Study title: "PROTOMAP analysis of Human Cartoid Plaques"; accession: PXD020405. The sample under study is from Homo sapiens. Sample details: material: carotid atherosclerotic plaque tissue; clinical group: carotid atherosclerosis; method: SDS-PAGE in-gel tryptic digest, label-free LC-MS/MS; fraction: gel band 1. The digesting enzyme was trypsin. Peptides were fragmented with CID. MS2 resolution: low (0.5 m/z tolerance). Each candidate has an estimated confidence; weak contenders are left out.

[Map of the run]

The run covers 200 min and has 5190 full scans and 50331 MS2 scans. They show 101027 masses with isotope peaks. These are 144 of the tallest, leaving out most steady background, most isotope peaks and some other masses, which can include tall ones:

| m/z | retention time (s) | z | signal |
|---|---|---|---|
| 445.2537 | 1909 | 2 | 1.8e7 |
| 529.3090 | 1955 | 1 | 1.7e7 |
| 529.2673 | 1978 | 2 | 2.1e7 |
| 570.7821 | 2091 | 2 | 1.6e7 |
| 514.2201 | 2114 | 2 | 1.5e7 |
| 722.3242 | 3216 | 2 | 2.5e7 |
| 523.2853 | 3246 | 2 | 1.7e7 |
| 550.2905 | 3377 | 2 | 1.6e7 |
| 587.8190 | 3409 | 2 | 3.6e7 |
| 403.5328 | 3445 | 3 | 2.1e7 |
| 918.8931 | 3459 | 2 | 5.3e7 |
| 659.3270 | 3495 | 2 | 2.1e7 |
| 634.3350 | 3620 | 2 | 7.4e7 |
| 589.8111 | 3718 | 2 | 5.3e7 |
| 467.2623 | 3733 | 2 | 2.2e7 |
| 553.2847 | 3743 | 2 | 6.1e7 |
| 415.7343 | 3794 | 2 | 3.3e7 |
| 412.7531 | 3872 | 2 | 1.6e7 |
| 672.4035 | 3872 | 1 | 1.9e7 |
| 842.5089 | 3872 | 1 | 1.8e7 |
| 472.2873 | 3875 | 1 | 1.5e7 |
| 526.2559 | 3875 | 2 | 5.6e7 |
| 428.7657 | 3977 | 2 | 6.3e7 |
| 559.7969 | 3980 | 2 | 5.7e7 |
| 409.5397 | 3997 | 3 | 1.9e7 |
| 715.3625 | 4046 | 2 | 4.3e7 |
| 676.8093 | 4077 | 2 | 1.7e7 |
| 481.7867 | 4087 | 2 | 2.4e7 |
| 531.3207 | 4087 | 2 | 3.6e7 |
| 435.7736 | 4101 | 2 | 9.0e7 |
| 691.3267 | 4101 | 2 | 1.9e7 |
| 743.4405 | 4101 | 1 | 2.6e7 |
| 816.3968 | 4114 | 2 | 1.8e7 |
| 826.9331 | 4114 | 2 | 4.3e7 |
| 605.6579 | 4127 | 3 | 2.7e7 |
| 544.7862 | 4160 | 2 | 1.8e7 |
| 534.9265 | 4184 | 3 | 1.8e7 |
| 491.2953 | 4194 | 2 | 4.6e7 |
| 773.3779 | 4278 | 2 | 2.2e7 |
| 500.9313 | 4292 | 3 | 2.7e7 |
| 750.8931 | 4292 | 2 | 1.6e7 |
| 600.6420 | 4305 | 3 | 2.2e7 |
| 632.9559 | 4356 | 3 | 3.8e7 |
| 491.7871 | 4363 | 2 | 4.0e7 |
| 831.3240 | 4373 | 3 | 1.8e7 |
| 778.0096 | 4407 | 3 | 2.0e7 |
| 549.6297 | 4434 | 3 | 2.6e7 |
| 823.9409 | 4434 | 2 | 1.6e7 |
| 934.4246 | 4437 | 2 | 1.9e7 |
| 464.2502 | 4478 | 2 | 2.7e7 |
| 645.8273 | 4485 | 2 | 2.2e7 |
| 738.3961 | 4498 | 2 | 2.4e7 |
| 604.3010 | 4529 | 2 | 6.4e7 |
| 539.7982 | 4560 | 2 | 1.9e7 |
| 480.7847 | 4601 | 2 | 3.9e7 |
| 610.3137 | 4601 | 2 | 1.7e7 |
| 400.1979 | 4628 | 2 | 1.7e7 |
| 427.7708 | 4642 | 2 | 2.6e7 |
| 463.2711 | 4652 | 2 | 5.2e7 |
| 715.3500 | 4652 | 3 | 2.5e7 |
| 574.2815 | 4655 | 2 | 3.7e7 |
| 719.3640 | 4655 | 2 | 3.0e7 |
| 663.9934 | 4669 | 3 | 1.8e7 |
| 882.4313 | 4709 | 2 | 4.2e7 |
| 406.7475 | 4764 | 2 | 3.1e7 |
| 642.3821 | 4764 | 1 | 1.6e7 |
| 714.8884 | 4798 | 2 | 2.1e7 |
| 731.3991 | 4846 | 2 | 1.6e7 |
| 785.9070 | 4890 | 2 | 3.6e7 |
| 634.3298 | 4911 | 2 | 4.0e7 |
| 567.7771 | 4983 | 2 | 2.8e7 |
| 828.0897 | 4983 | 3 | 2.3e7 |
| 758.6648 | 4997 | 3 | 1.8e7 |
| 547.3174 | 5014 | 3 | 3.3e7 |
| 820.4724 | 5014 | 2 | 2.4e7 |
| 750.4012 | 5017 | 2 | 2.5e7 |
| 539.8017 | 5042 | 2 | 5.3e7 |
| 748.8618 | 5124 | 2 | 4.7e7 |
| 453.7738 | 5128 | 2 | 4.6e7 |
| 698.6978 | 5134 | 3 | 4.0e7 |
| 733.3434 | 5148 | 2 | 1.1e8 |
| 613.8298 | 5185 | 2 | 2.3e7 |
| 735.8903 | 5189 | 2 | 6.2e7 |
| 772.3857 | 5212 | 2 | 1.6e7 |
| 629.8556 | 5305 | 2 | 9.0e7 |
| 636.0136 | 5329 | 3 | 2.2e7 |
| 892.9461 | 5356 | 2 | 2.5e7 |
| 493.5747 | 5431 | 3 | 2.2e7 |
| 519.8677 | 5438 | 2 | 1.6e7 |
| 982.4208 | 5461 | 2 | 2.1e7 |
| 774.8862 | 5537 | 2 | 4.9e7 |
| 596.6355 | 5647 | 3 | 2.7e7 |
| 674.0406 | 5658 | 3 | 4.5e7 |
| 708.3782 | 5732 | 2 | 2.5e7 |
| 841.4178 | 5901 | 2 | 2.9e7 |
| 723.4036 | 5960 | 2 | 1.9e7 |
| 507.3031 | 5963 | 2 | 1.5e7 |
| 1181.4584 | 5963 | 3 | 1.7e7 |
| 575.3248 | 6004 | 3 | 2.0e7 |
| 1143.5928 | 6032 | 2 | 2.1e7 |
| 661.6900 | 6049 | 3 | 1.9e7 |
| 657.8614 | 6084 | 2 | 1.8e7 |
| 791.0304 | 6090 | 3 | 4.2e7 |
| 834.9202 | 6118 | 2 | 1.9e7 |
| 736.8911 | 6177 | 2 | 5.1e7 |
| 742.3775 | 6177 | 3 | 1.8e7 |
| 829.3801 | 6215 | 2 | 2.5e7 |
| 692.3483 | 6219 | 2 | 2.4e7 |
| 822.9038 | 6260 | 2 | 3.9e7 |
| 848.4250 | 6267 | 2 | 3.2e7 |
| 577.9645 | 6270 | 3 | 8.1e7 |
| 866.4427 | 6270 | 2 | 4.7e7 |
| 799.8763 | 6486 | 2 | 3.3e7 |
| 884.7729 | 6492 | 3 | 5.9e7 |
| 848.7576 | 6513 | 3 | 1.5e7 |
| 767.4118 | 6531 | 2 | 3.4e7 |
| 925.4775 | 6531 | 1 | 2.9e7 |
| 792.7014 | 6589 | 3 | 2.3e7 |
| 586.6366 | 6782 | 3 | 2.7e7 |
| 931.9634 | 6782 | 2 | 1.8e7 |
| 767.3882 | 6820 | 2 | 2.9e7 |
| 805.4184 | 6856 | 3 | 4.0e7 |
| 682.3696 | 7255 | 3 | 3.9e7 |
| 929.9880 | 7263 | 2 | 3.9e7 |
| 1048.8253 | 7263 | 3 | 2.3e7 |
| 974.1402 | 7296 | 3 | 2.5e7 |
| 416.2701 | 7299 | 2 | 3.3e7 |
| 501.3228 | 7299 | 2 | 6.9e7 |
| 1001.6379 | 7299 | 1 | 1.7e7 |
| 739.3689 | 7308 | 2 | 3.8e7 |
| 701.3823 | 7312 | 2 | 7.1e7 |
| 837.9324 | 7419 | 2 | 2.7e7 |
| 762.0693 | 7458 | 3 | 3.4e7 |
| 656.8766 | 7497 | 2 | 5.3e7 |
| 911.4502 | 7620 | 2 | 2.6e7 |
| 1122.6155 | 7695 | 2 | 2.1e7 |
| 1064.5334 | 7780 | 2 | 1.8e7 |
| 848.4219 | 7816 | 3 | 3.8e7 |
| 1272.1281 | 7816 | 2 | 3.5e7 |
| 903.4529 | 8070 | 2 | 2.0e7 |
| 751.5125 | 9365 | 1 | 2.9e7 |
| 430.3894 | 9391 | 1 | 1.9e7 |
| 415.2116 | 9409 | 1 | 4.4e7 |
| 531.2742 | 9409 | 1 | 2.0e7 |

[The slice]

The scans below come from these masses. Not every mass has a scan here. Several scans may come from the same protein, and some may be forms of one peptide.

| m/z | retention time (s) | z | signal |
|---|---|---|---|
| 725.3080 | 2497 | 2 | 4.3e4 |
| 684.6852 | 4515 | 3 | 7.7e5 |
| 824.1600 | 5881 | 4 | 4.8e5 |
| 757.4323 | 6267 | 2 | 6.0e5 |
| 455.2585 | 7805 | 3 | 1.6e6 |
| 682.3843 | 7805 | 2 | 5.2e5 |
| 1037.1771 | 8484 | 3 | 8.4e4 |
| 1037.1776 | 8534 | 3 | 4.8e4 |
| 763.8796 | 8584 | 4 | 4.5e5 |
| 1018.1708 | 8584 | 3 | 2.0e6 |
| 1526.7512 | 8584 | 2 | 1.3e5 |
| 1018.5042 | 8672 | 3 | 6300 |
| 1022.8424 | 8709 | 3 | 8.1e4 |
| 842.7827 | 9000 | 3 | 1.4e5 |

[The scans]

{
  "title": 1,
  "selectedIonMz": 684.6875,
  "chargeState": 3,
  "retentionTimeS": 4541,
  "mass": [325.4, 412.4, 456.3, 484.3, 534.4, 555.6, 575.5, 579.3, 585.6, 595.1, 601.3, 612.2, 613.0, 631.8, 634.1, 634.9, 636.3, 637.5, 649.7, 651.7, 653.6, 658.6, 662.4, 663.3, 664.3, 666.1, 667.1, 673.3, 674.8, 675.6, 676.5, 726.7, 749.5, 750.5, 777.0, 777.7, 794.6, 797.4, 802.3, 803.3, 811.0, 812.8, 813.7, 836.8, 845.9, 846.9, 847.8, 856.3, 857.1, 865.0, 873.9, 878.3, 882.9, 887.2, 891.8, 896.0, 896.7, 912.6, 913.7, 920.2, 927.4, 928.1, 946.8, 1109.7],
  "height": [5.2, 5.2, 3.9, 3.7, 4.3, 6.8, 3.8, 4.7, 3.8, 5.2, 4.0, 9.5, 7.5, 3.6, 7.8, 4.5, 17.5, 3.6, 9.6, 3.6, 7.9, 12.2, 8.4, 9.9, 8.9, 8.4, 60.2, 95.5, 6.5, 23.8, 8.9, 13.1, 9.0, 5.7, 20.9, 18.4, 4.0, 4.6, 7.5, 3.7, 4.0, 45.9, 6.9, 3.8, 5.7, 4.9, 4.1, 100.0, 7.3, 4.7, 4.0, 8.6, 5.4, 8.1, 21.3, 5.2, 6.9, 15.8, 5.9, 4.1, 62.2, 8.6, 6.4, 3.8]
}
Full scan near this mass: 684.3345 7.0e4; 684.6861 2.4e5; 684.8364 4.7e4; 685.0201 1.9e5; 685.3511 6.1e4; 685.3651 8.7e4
Assignments:
* 1109.7 = y11
* 612.2 = y12++ +I
* 662.4 = y13++ +T
* 726.7 = y14++ +Q
* 777.0 = y15++ +T
* 812.8 = y16++ +A
* 856.3 = y17++ +S
* 891.8 = y18++ +A
* 927.4 = y19++ +A
* 601.3 = b7
* 811.0 = b17++
* 878.3 = y8-H2O
Suggested sequence: QAAASATQTIAAAQH(+57.02)AASTPK (70%)
From: Talin-1 (TLN1, Q9Y490), if the peptide is right

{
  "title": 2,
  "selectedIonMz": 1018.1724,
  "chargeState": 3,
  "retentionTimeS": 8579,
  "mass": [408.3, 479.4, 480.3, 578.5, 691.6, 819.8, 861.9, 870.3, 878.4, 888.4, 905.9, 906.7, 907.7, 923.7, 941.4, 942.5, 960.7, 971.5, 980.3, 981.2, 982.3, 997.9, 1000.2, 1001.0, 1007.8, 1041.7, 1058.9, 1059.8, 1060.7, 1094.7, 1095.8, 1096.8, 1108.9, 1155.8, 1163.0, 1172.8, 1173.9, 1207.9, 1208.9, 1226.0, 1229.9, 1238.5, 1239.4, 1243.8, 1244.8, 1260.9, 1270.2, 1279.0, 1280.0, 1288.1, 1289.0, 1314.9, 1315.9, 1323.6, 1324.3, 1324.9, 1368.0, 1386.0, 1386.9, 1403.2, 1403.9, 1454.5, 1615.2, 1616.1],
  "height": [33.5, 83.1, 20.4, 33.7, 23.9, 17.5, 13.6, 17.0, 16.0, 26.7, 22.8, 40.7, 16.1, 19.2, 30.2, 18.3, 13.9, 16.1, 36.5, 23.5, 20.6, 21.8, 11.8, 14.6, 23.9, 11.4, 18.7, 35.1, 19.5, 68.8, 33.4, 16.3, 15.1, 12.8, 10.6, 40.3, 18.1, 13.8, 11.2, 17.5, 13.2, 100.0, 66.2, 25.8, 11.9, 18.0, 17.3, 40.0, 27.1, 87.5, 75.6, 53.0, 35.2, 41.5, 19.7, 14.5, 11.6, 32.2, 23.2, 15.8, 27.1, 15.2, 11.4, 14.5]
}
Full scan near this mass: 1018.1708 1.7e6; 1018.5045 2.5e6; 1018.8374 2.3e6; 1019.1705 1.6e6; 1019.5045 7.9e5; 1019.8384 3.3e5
Assignments:
* 408.3 = y3 +C(+57.02)TK
* 479.4 = y4 +A
* 578.5 = y5 +V
* 691.6 = y6 +L
* 819.8 = y7 +Q
* 906.7 = y8 +S
* 1007.8 = y9 +T
* 1094.7 = y10 +S
* 1207.9 = y11 +L
* 870.3 = y16++
* 905.9 = y17++ +A
* 941.4 = y18++ +A
* 997.9 = y19++ +I
* 1226.0 = y23++
* 960.7 = b9
* 1059.8 = b10 +V
* 1172.8 = b11 +I
* 1243.8 = b12 +A
* 1314.9 = b13 +A
* 1386.0 = b14 +A
* 888.4 = b17++ +TQC(+57.02)
* 923.7 = b18++ +A
* 980.3 = b19++ +L
* 1238.5 = b24++
* 1288.1 = b25++ +V
* 1323.6 = b26++ +A
* 1260.9 = y12-H2O
* 1041.7 = b10-H2O
* 1155.8 = b11-NH3
* 1108.9 = b22-H2O++
* 1279.0 = y12 or b25-H2O++
* 480.3 = y4 iso1
* 907.7 = y8 iso1
* 1060.7 = b10 iso1
* 1095.8 = y10 iso1
* 1173.9 = b11 iso1
* 1208.9 = y11 iso1
* 1244.8 = b12 iso1
* 1315.9 = b13 iso1
* 1386.9 = b14 iso1
Suggested sequence: TEDSGLQTQVIAAATQC(+57.02)ALSTSQLVAC(+57.02)TK (99%)
From: Talin-1 (TLN1, Q9Y490)

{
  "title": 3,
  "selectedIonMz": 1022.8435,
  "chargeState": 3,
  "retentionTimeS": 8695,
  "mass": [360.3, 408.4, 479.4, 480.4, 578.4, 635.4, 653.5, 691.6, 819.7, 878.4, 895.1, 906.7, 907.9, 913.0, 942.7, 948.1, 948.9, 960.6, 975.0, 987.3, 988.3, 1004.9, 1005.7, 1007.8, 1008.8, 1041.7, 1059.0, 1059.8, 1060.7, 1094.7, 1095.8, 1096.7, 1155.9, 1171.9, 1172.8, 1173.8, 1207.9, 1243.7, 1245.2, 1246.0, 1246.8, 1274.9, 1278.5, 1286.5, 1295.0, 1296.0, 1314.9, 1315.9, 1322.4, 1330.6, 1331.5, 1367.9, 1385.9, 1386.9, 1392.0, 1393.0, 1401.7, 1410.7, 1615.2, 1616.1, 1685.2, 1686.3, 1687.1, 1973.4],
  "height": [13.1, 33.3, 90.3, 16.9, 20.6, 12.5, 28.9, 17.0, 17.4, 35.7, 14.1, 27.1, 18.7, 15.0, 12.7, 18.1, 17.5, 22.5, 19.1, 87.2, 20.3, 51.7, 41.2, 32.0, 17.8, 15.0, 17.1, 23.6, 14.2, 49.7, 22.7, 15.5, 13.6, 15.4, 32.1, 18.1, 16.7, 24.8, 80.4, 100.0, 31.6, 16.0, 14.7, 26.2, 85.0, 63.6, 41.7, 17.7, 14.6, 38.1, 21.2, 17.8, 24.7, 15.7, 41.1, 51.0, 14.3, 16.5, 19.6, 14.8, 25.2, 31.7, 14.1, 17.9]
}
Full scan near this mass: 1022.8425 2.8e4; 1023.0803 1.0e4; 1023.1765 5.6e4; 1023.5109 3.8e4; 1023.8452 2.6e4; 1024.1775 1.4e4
Relative to scan 2, the neutral mass is about 14.01 Da heavier. The peaks in common include scan 2's y4, y5, y6, y7, y8, y9, y10 and y11. Moved by the same mass, divided by the ion's charge: that scan's b17++ to 895.1, b19++ to 987.3, b24++ to 1245.2, b25++ to 1295.0, b26++ to 1330.6.
Assignments:
* 408.4 = y3 +C(+57.02)TK
* 479.4 = y4 +A
* 578.4 = y5 +V
* 691.6 = y6 +L
* 819.7 = y7 +Q
* 906.7 = y8 +S
* 1007.8 = y9 +T
* 1094.7 = y10 +S
* 1207.9 = y11 +L
* 948.1 = y18++
* 1004.9 = y19++ +I
* 960.6 = b9
* 1059.8 = b10 +V
* 1172.8 = b11 +I
* 1243.7 = b12 +A
* 1314.9 = b13 +A
* 1385.9 = b14 +A
* 1615.2 = b16 +TQ
* 895.1 = b17++ +C(+71.04)
* 1973.4 = b19 +AL
* 987.3 = b19++
* 1245.2 = b24++
* 1295.0 = b25++ +V
* 1330.6 = b26++ +A
* 942.7 = b9-H2O
* 1041.7 = b10-H2O
* 1155.9 = b11-NH3
* 1367.9 = b14-H2O
* 1401.7 = b27-H2O++
* 480.4 = y4 iso1
* 907.9 = y8 iso1
* 1008.8 = y9 iso1
* 1060.7 = b10 iso1
* 1095.8 = y10 iso1
* 1173.8 = b11 iso1
* 1315.9 = b13 iso1
* 1386.9 = b14 iso1
* 1616.1 = b16 iso1
Suggested sequence: TEDSGLQTQVIAAATQC(+71.04)ALSTSQLVAC(+57.02)TK (70%)
From: Talin-1 (TLN1, Q9Y490), if the peptide is right

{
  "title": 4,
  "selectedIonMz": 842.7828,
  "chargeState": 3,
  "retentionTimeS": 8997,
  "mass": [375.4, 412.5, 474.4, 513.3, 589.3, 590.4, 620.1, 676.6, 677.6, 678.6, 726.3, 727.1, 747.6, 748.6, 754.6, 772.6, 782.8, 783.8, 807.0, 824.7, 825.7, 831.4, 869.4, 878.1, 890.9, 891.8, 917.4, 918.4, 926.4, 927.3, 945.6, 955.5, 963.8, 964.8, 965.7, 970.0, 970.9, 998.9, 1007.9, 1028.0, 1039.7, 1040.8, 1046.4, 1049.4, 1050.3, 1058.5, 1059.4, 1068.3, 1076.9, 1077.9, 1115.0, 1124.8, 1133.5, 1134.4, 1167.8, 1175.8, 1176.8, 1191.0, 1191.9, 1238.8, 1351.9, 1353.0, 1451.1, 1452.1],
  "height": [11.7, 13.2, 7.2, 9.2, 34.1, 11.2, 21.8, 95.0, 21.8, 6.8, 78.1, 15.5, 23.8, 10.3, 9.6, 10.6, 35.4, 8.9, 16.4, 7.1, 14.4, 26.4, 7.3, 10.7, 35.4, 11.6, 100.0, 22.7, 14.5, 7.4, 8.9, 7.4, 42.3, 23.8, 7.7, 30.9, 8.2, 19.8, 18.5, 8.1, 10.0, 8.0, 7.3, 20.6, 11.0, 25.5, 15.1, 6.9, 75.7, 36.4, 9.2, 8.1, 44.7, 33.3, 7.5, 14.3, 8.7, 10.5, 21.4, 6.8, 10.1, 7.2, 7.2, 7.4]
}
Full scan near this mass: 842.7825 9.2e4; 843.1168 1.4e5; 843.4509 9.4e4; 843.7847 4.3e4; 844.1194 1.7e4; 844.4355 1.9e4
Assignments:
* 375.4 = y3 +LDK
* 474.4 = y4 +V
* 589.3 = y5 +D
* 676.6 = y6 +S
* 747.6 = y7 +A
* 963.8 = y9 +DT
* 1175.8 = y11 +VL
* 878.1 = y17++
* 1007.9 = y19++ +SD(+57.02)
* 1115.0 = y21++ +LT
* 412.5 = b5
* 513.3 = b6 +T
* 772.6 = b8 +SD(+57.02)
* 1039.7 = b11 +PAV
* 1167.8 = b12 +Q
* 1238.8 = b13 +A
* 620.1 = b13++
* 1351.9 = b14 +I
* 1451.1 = b15 +V
* 726.3 = b15++
* 782.8 = b16++ +L
* 890.9 = b18++ +DT
* 926.4 = b19++ +A
* 1133.5 = b23++
* 1191.0 = b24++ +D
* 945.6 = y9-H2O
* 955.5 = y18-H2O++
* 998.9 = y19-H2O++
* 1049.4 = y20-H2O++
* 754.6 = b8-H2O
* 831.4 = b17-H2O++
* 917.4 = b19-H2O++
* 1076.9 = y10 or b22++
* 590.4 = y5 iso1
* 677.6 = y6 iso1
* 748.6 = y7 iso1
* 964.8 = y9 iso1
* 1040.8 = b11 iso1
* 1176.8 = y11 iso1
* 1353.0 = b14 iso1
* 1452.1 = b15 iso1
Suggested sequence: GVAALTSD(+57.02)PAVQAIVLDTASDVLDK (70%)
From: Talin-1 (TLN1, Q9Y490), if the peptide is right

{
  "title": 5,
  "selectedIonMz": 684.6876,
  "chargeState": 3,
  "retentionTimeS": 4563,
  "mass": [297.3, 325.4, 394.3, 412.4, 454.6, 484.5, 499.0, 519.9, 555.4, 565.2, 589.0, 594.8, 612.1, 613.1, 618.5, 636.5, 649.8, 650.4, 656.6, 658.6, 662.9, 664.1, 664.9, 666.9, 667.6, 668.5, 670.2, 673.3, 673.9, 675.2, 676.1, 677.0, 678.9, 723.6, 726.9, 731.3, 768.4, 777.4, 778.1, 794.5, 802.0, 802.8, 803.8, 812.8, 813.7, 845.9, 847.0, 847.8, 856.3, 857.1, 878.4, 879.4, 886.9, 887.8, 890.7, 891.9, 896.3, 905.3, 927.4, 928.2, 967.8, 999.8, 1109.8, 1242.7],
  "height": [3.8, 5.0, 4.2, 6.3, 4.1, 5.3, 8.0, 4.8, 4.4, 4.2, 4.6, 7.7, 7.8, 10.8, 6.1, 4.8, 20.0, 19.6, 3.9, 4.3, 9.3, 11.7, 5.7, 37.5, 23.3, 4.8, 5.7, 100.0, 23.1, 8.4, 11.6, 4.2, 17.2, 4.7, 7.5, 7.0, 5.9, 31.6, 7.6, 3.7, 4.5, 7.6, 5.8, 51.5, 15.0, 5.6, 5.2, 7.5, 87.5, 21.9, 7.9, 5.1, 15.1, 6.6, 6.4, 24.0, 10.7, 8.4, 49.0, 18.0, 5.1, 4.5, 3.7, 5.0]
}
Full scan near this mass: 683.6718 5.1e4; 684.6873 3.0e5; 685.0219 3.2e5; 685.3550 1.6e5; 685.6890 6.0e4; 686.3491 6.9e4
Assignments:
* 768.4 = y7
* 896.3 = y8 +Q
* 519.9 = y10++ +AA
* 1109.8 = y11 +A
* 555.4 = y11++
* 612.1 = y12++ +I
* 777.4 = y15++ +TQT
* 812.8 = y16++ +A
* 856.3 = y17++ +S
* 891.9 = y18++ +A
* 927.4 = y19++ +A
* 905.3 = b19++
* 878.4 = y8-H2O
* 499.0 = b11-H2O++
* 678.9 = prec-H2O+++
* 879.4 = y8-H2O iso1
Suggested sequence: QAAASATQTIAAAQH(+57.02)AASTPK (65%)
From: Talin-1 (TLN1, Q9Y490), if the peptide is right

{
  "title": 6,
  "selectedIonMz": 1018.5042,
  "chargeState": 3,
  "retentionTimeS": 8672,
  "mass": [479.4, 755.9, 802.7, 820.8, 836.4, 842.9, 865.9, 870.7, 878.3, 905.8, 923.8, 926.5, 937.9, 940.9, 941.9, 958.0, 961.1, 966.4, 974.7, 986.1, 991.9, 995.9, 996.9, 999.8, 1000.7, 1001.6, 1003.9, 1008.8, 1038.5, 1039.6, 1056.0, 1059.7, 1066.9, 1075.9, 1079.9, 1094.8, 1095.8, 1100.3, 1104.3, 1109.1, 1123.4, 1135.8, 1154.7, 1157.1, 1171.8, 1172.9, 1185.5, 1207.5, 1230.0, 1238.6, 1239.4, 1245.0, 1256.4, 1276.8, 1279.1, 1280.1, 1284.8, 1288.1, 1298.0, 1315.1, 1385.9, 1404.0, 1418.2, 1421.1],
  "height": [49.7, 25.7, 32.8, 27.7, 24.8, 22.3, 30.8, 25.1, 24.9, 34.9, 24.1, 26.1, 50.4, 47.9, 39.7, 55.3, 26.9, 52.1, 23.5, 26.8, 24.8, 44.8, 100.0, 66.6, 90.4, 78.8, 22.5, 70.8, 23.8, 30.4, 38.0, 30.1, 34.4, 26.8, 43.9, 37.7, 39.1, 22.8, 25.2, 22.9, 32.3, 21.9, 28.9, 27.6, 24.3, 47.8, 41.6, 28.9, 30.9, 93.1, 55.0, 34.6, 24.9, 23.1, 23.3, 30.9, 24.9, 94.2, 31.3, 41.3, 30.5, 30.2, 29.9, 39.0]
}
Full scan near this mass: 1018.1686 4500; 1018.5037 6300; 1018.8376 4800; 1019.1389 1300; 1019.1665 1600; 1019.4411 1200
Assignments:
* 479.4 = y4
* 1094.8 = y10
* 870.7 = y16++
* 1059.7 = b10
* 1172.9 = b11 +I
* 1385.9 = b14 +AAA
* 1238.6 = b24++
* 1404.0 = b27++ +VAC(+57.02)
* 1154.7 = b11-H2O
* 1230.0 = b24-H2O++
* 1315.1 = b13 or b26-H2O++
Suggested sequence: TEDSGLQTQVIAAATQ(+0.98)C(+57.02)ALSTSQLVAC(+57.02)TK (40%); or TEDSGLQTQVIAAATQC(+57.02)ALSTSQLVAC(+57.02)TK isolated at M+1 (25%); or TEDSGLQTQVIAAATQC(+57.02)ALSTSQ(+0.98)LVAC(+57.02)TK (15%)
From: Talin-1 (TLN1, Q9Y490), if the peptide is right

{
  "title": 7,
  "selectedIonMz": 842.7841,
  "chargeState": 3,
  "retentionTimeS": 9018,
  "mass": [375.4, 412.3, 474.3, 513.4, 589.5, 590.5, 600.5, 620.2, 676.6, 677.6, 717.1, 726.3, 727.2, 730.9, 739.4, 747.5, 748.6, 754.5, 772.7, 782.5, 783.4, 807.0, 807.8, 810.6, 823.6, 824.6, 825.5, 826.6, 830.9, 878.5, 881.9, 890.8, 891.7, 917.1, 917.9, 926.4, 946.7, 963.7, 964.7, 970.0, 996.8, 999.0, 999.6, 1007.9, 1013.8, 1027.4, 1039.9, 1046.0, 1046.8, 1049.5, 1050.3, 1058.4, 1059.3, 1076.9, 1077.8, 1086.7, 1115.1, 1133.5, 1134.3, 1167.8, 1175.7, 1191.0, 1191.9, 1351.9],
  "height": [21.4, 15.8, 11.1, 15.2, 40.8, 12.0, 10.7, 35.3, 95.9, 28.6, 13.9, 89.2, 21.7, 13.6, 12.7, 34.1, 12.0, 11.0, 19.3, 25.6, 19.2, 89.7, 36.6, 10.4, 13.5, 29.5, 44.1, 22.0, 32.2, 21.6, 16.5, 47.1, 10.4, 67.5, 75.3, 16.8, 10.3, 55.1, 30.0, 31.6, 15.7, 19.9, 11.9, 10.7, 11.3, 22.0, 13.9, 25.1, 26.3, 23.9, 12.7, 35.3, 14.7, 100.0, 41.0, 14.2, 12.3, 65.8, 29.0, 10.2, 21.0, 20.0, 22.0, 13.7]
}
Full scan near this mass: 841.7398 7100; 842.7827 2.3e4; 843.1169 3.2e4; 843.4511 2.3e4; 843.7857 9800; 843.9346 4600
Assignments:
* 375.4 = y3 +LDK
* 474.3 = y4 +V
* 589.5 = y5 +D
* 747.5 = y7 +AS
* 963.7 = y9 +DT
* 1175.7 = y11 +VL
* 1007.9 = y19++
* 1058.4 = y20++ +T
* 1115.1 = y21++ +L
* 412.3 = b5
* 513.4 = b6 +T
* 600.5 = b7 +S
* 772.7 = b8 +D(+57.02)
* 1039.9 = b11 +PAV
* 1167.8 = b12 +Q
* 620.2 = b13++ +A
* 1351.9 = b14 +I
* 726.3 = b15++ +V
* 890.8 = b18++ +LDT
* 926.4 = b19++ +A
* 970.0 = b20++ +S
* 1027.4 = b21++ +D
* 1133.5 = b23++ +VL
* 1191.0 = b24++ +D
* 946.7 = y9-NH3
* 754.5 = b8-H2O
* 717.1 = b15-H2O++
* 881.9 = b18-H2O++
* 676.6 = y6 or b14++
* 1076.9 = y10 or b22++
* 590.5 = y5 iso1
* 748.6 = y7 iso1
* 964.7 = y9 iso1
Suggested sequence: GVAALTSD(+57.02)PAVQAIVLDTASDVLDK (80%)
From: Talin-1 (TLN1, Q9Y490), if the peptide is right

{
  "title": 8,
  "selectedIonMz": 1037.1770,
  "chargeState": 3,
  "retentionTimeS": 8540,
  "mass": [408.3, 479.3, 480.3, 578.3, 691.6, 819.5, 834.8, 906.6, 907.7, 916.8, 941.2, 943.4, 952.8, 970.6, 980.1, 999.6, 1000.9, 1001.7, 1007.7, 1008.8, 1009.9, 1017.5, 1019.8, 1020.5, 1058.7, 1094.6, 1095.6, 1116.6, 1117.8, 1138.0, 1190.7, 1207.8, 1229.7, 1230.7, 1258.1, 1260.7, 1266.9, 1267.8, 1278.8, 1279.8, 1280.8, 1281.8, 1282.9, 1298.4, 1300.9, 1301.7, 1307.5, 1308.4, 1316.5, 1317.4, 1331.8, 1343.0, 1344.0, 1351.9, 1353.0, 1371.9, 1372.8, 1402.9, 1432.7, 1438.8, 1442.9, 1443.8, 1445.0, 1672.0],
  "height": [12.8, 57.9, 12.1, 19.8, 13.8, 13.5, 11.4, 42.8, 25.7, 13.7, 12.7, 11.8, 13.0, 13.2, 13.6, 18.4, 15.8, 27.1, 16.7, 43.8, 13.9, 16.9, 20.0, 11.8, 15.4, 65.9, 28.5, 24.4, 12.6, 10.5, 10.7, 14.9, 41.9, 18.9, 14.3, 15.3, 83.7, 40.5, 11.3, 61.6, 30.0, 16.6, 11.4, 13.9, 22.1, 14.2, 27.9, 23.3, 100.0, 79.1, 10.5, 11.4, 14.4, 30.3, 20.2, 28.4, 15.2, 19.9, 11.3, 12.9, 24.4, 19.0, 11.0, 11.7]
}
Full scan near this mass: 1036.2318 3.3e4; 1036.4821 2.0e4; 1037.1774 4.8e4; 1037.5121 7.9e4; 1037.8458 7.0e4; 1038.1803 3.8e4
Assignments:
* 408.3 = y3 +C(+57.02)TK
* 479.3 = y4 +A
* 578.3 = y5 +V
* 691.6 = y6 +L
* 819.5 = y7 +Q
* 906.6 = y8 +S
* 1007.7 = y9 +T
* 1094.6 = y10 +S
* 1207.8 = y11 +L
* 1278.8 = y12 +A
* 1438.8 = y13 +C(+57.02)
* 834.8 = y15++ +TQ
* 941.2 = y18++ +AAA
* 1017.5 = b9
* 1116.6 = b10 +V
* 1229.7 = b11 +I
* 1300.9 = b12 +A
* 1371.9 = b13 +A
* 1442.9 = b14 +A
* 1672.0 = b16 +TQ
* 916.8 = b17++ +C(+57.02)
* 1008.8 = b19++ +AL
* 1266.9 = b24++
* 1316.5 = b25++ +V
* 1351.9 = b26++ +A
* 1190.7 = y11-NH3
* 1260.7 = y12-H2O
* 1307.5 = b25-H2O++
* 1343.0 = b26-H2O++
* 999.6 = b9-H2O or b19-H2O++
* 480.3 = y4 iso1
* 907.7 = y8 iso1
* 1095.6 = y10 iso1
* 1117.8 = b10 iso1
* 1230.7 = b11 iso1
* 1301.7 = b12 iso1
* 1372.8 = b13 iso1
* 1443.8 = b14 iso1
Suggested sequence: TED(+57.02)SGLQTQVIAAATQC(+57.02)ALSTSQLVAC(+57.02)TK (30%); or TE(+57.02)DSGLQTQVIAAATQC(+57.02)ALSTSQLVAC(+57.02)TK (30%); or (+57.02)-TEDSGLQTQVIAAATQC(+57.02)ALSTSQLVAC(+57.02)TK (10%)
From: Talin-1 (TLN1, Q9Y490), if the peptide is right

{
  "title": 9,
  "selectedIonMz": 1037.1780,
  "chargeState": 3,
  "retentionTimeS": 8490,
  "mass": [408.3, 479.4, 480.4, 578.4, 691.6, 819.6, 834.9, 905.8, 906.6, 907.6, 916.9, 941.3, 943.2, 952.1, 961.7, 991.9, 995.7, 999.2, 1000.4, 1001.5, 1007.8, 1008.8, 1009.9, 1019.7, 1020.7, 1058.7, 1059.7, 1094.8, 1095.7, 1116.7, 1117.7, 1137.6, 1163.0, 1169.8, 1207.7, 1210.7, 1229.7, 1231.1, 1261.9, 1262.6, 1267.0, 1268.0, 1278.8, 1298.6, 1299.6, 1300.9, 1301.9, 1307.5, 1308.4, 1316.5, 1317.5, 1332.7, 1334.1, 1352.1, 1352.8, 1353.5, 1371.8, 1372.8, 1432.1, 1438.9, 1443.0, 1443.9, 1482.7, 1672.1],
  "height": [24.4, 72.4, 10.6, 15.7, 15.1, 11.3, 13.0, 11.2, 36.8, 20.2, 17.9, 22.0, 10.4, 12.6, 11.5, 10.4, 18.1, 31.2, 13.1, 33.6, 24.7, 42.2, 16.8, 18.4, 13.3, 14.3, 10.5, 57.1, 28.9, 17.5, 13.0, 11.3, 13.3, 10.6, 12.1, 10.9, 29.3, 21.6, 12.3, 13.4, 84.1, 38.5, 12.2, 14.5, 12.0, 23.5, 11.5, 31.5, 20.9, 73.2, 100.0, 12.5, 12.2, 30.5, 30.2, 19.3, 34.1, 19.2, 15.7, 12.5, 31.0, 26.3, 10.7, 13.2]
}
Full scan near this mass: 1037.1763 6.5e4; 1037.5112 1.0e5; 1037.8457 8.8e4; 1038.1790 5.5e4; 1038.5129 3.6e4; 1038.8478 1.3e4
Assignments:
* 408.3 = y3 +C(+57.02)TK
* 479.4 = y4 +A
* 578.4 = y5 +V
* 691.6 = y6 +L
* 819.6 = y7 +Q
* 906.6 = y8 +S
* 1094.8 = y10 +ST
* 1207.7 = y11 +L
* 1278.8 = y12 +A
* 1438.9 = y13 +C(+57.02)
* 834.9 = y15++ +TQ
* 905.8 = y17++ +AA
* 941.3 = y18++ +A
* 1116.7 = b10
* 1229.7 = b11 +I
* 1300.9 = b12 +A
* 1371.8 = b13 +A
* 1443.0 = b14 +A
* 916.9 = b17++ +TQC(+57.02)
* 952.1 = b18++ +A
* 1008.8 = b19++ +L
* 1267.0 = b24++
* 1316.5 = b25++ +V
* 1352.1 = b26++ +A
* 1261.9 = y12-NH3
* 943.2 = b18-H2O++
* 1307.5 = b25-H2O++
* 1432.1 = b27++ or y27-NH3++
* 480.4 = y4 iso1
* 907.6 = y8 iso1
* 1095.7 = y10 iso1
* 1117.7 = b10 iso1
* 1301.9 = b12 iso1
* 1372.8 = b13 iso1
* 1443.9 = b14 iso1
Suggested sequence: TED(+57.02)SGLQTQVIAAATQC(+57.02)ALSTSQLVAC(+57.02)TK (35%); or TE(+57.02)DSGLQTQVIAAATQC(+57.02)ALSTSQLVAC(+57.02)TK (30%)
From: Talin-1 (TLN1, Q9Y490), if the peptide is right

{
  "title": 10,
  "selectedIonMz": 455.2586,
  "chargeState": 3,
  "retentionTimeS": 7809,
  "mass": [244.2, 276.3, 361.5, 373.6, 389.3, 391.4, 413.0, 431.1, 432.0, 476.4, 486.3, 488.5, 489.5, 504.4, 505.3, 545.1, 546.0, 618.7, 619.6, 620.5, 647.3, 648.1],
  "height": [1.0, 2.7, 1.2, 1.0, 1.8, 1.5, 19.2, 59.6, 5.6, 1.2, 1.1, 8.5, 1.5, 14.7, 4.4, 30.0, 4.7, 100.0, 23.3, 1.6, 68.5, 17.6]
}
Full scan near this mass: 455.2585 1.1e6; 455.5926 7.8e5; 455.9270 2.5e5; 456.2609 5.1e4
Assignments:
* 488.5 = y8++
* 545.1 = y9++ +L
* 618.7 = y10++ +F
* 413.0 = y10+++
* 647.3 = y11++ +G
* 276.3 = b3 +AGF
* 389.3 = b4 +L
* 431.1 = y7++ or b8++
* 504.4 = y4 or b5
Suggested sequence: AGFLDLKDFLPK (99%)
From: Talin-1 (TLN1, Q9Y490)

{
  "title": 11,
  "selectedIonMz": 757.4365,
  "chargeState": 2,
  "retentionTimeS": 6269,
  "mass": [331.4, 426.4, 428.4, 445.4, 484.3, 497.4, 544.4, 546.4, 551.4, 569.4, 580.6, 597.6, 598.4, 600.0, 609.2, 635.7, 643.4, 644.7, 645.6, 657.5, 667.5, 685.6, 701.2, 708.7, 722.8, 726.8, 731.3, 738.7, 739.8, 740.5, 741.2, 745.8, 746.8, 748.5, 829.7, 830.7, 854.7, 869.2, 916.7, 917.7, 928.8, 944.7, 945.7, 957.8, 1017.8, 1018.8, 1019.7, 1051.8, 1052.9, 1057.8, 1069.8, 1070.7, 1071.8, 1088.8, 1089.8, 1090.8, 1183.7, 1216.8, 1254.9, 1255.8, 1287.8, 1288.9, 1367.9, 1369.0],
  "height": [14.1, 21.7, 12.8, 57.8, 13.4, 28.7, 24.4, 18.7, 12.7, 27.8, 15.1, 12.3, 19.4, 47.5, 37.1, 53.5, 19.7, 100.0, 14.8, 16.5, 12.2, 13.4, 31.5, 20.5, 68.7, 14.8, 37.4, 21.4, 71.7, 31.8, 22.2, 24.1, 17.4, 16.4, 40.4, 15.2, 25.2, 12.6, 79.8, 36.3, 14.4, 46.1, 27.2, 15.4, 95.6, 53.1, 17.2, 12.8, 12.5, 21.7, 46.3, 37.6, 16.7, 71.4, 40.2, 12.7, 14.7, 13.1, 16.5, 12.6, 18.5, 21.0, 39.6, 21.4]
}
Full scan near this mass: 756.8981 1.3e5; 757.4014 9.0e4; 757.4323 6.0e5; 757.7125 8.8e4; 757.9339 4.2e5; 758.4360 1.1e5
Assignments:
* 331.4 = y3 +AIK
* 445.4 = y4 +N
* 544.4 = y5 +V
* 657.5 = y6 +L
* 829.7 = y7 +D(+57.02)
* 916.7 = y8 +S
* 1017.8 = y9 +T
* 1088.8 = y10 +A
* 1216.8 = y11 +Q
* 609.2 = y11++
* 1287.8 = y12 +A
* 644.7 = y12++
* 701.2 = y13++ +L
* 426.4 = b4
* 497.4 = b5 +A
* 598.4 = b6 +T
* 685.6 = b7 +S
* 1069.8 = b10 +D(+57.02)LV
* 1183.7 = b11 +N
* 1254.9 = b12 +A
* 1367.9 = b13 +I
* 428.4 = y4-NH3
* 580.6 = b6-H2O
* 667.5 = b7-H2O
* 1051.8 = b10-H2O
* 748.5 = prec-H2O++
* 830.7 = y7 iso1
* 917.7 = y8 iso1
* 1018.8 = y9 iso1
* 1070.7 = b10 iso1
* 1089.8 = y10 iso1
* 1255.8 = b12 iso1
* 1369.0 = b13 iso1
Suggested sequence: ILAQATSD(+57.02)LVNAIK (90%)
From: Talin-1 (TLN1, Q9Y490)

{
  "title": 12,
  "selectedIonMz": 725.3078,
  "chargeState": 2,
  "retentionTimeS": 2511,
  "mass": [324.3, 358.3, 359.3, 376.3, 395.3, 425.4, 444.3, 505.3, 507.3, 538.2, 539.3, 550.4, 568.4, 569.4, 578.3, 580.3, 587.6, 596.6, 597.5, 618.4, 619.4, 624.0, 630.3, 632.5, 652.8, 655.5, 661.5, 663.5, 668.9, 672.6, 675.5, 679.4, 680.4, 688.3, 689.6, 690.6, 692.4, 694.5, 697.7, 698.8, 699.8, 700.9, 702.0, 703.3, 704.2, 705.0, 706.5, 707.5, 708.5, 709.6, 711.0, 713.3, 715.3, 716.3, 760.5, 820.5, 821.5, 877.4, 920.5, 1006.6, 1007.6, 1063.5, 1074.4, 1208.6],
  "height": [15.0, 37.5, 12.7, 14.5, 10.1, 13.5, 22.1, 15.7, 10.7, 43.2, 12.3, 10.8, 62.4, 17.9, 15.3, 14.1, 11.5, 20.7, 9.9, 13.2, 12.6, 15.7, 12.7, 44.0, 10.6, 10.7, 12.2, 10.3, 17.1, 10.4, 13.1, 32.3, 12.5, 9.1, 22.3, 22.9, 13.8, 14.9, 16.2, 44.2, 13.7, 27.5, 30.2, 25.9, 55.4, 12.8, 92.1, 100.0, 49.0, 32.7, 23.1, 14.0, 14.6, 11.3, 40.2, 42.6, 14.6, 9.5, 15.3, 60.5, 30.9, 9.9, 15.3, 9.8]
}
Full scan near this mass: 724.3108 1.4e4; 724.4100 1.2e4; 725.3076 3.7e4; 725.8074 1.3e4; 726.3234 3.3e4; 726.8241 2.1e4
Assignments: no assignments
Suggested sequence: unassigned

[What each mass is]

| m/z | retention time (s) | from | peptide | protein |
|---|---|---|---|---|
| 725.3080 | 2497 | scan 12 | unassigned | - |
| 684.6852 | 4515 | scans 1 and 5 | QAAASATQTIAAAQH(+57.02)AASTPK (uncertain) | TLN1, if the peptide is right |
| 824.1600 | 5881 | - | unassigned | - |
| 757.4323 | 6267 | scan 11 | ILAQATSD(+57.02)LVNAIK | TLN1 |
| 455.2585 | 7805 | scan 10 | AGFLDLKDFLPK | TLN1 |
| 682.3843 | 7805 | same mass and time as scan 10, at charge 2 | AGFLDLKDFLPK | TLN1 |
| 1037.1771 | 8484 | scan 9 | TED(+57.02)SGLQTQVIAAATQC(+57.02)ALSTSQLVAC(+57.02)TK (only a guess) | TLN1, if the peptide is right |
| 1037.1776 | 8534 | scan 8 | TED(+57.02)SGLQTQVIAAATQC(+57.02)ALSTSQLVAC(+57.02)TK (only a guess) | TLN1, if the peptide is right |
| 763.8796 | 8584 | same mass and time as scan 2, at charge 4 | TEDSGLQTQVIAAATQC(+57.02)ALSTSQLVAC(+57.02)TK | TLN1 |
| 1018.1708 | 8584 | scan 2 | TEDSGLQTQVIAAATQC(+57.02)ALSTSQLVAC(+57.02)TK | TLN1 |
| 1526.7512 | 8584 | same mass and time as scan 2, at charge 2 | TEDSGLQTQVIAAATQC(+57.02)ALSTSQLVAC(+57.02)TK | TLN1 |
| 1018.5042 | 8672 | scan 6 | TEDSGLQTQVIAAATQ(+0.98)C(+57.02)ALSTSQLVAC(+57.02)TK (only a guess) | TLN1, if the peptide is right |
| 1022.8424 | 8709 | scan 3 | TEDSGLQTQVIAAATQC(+71.04)ALSTSQLVAC(+57.02)TK (uncertain) | TLN1, if the peptide is right |
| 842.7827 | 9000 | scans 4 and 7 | GVAALTSD(+57.02)PAVQAIVLDTASDVLDK (uncertain) | TLN1, if the peptide is right |

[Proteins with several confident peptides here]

- Scans 2, 10 and 11: 3 peptides of Talin-1 (TLN1, Q9Y490). These scans cover residues 257-268, 693-721 and 828-841 of its 2541 residues. Scans 1, 3, 4, 5, 6, 7, 8 and 9 may belong here too.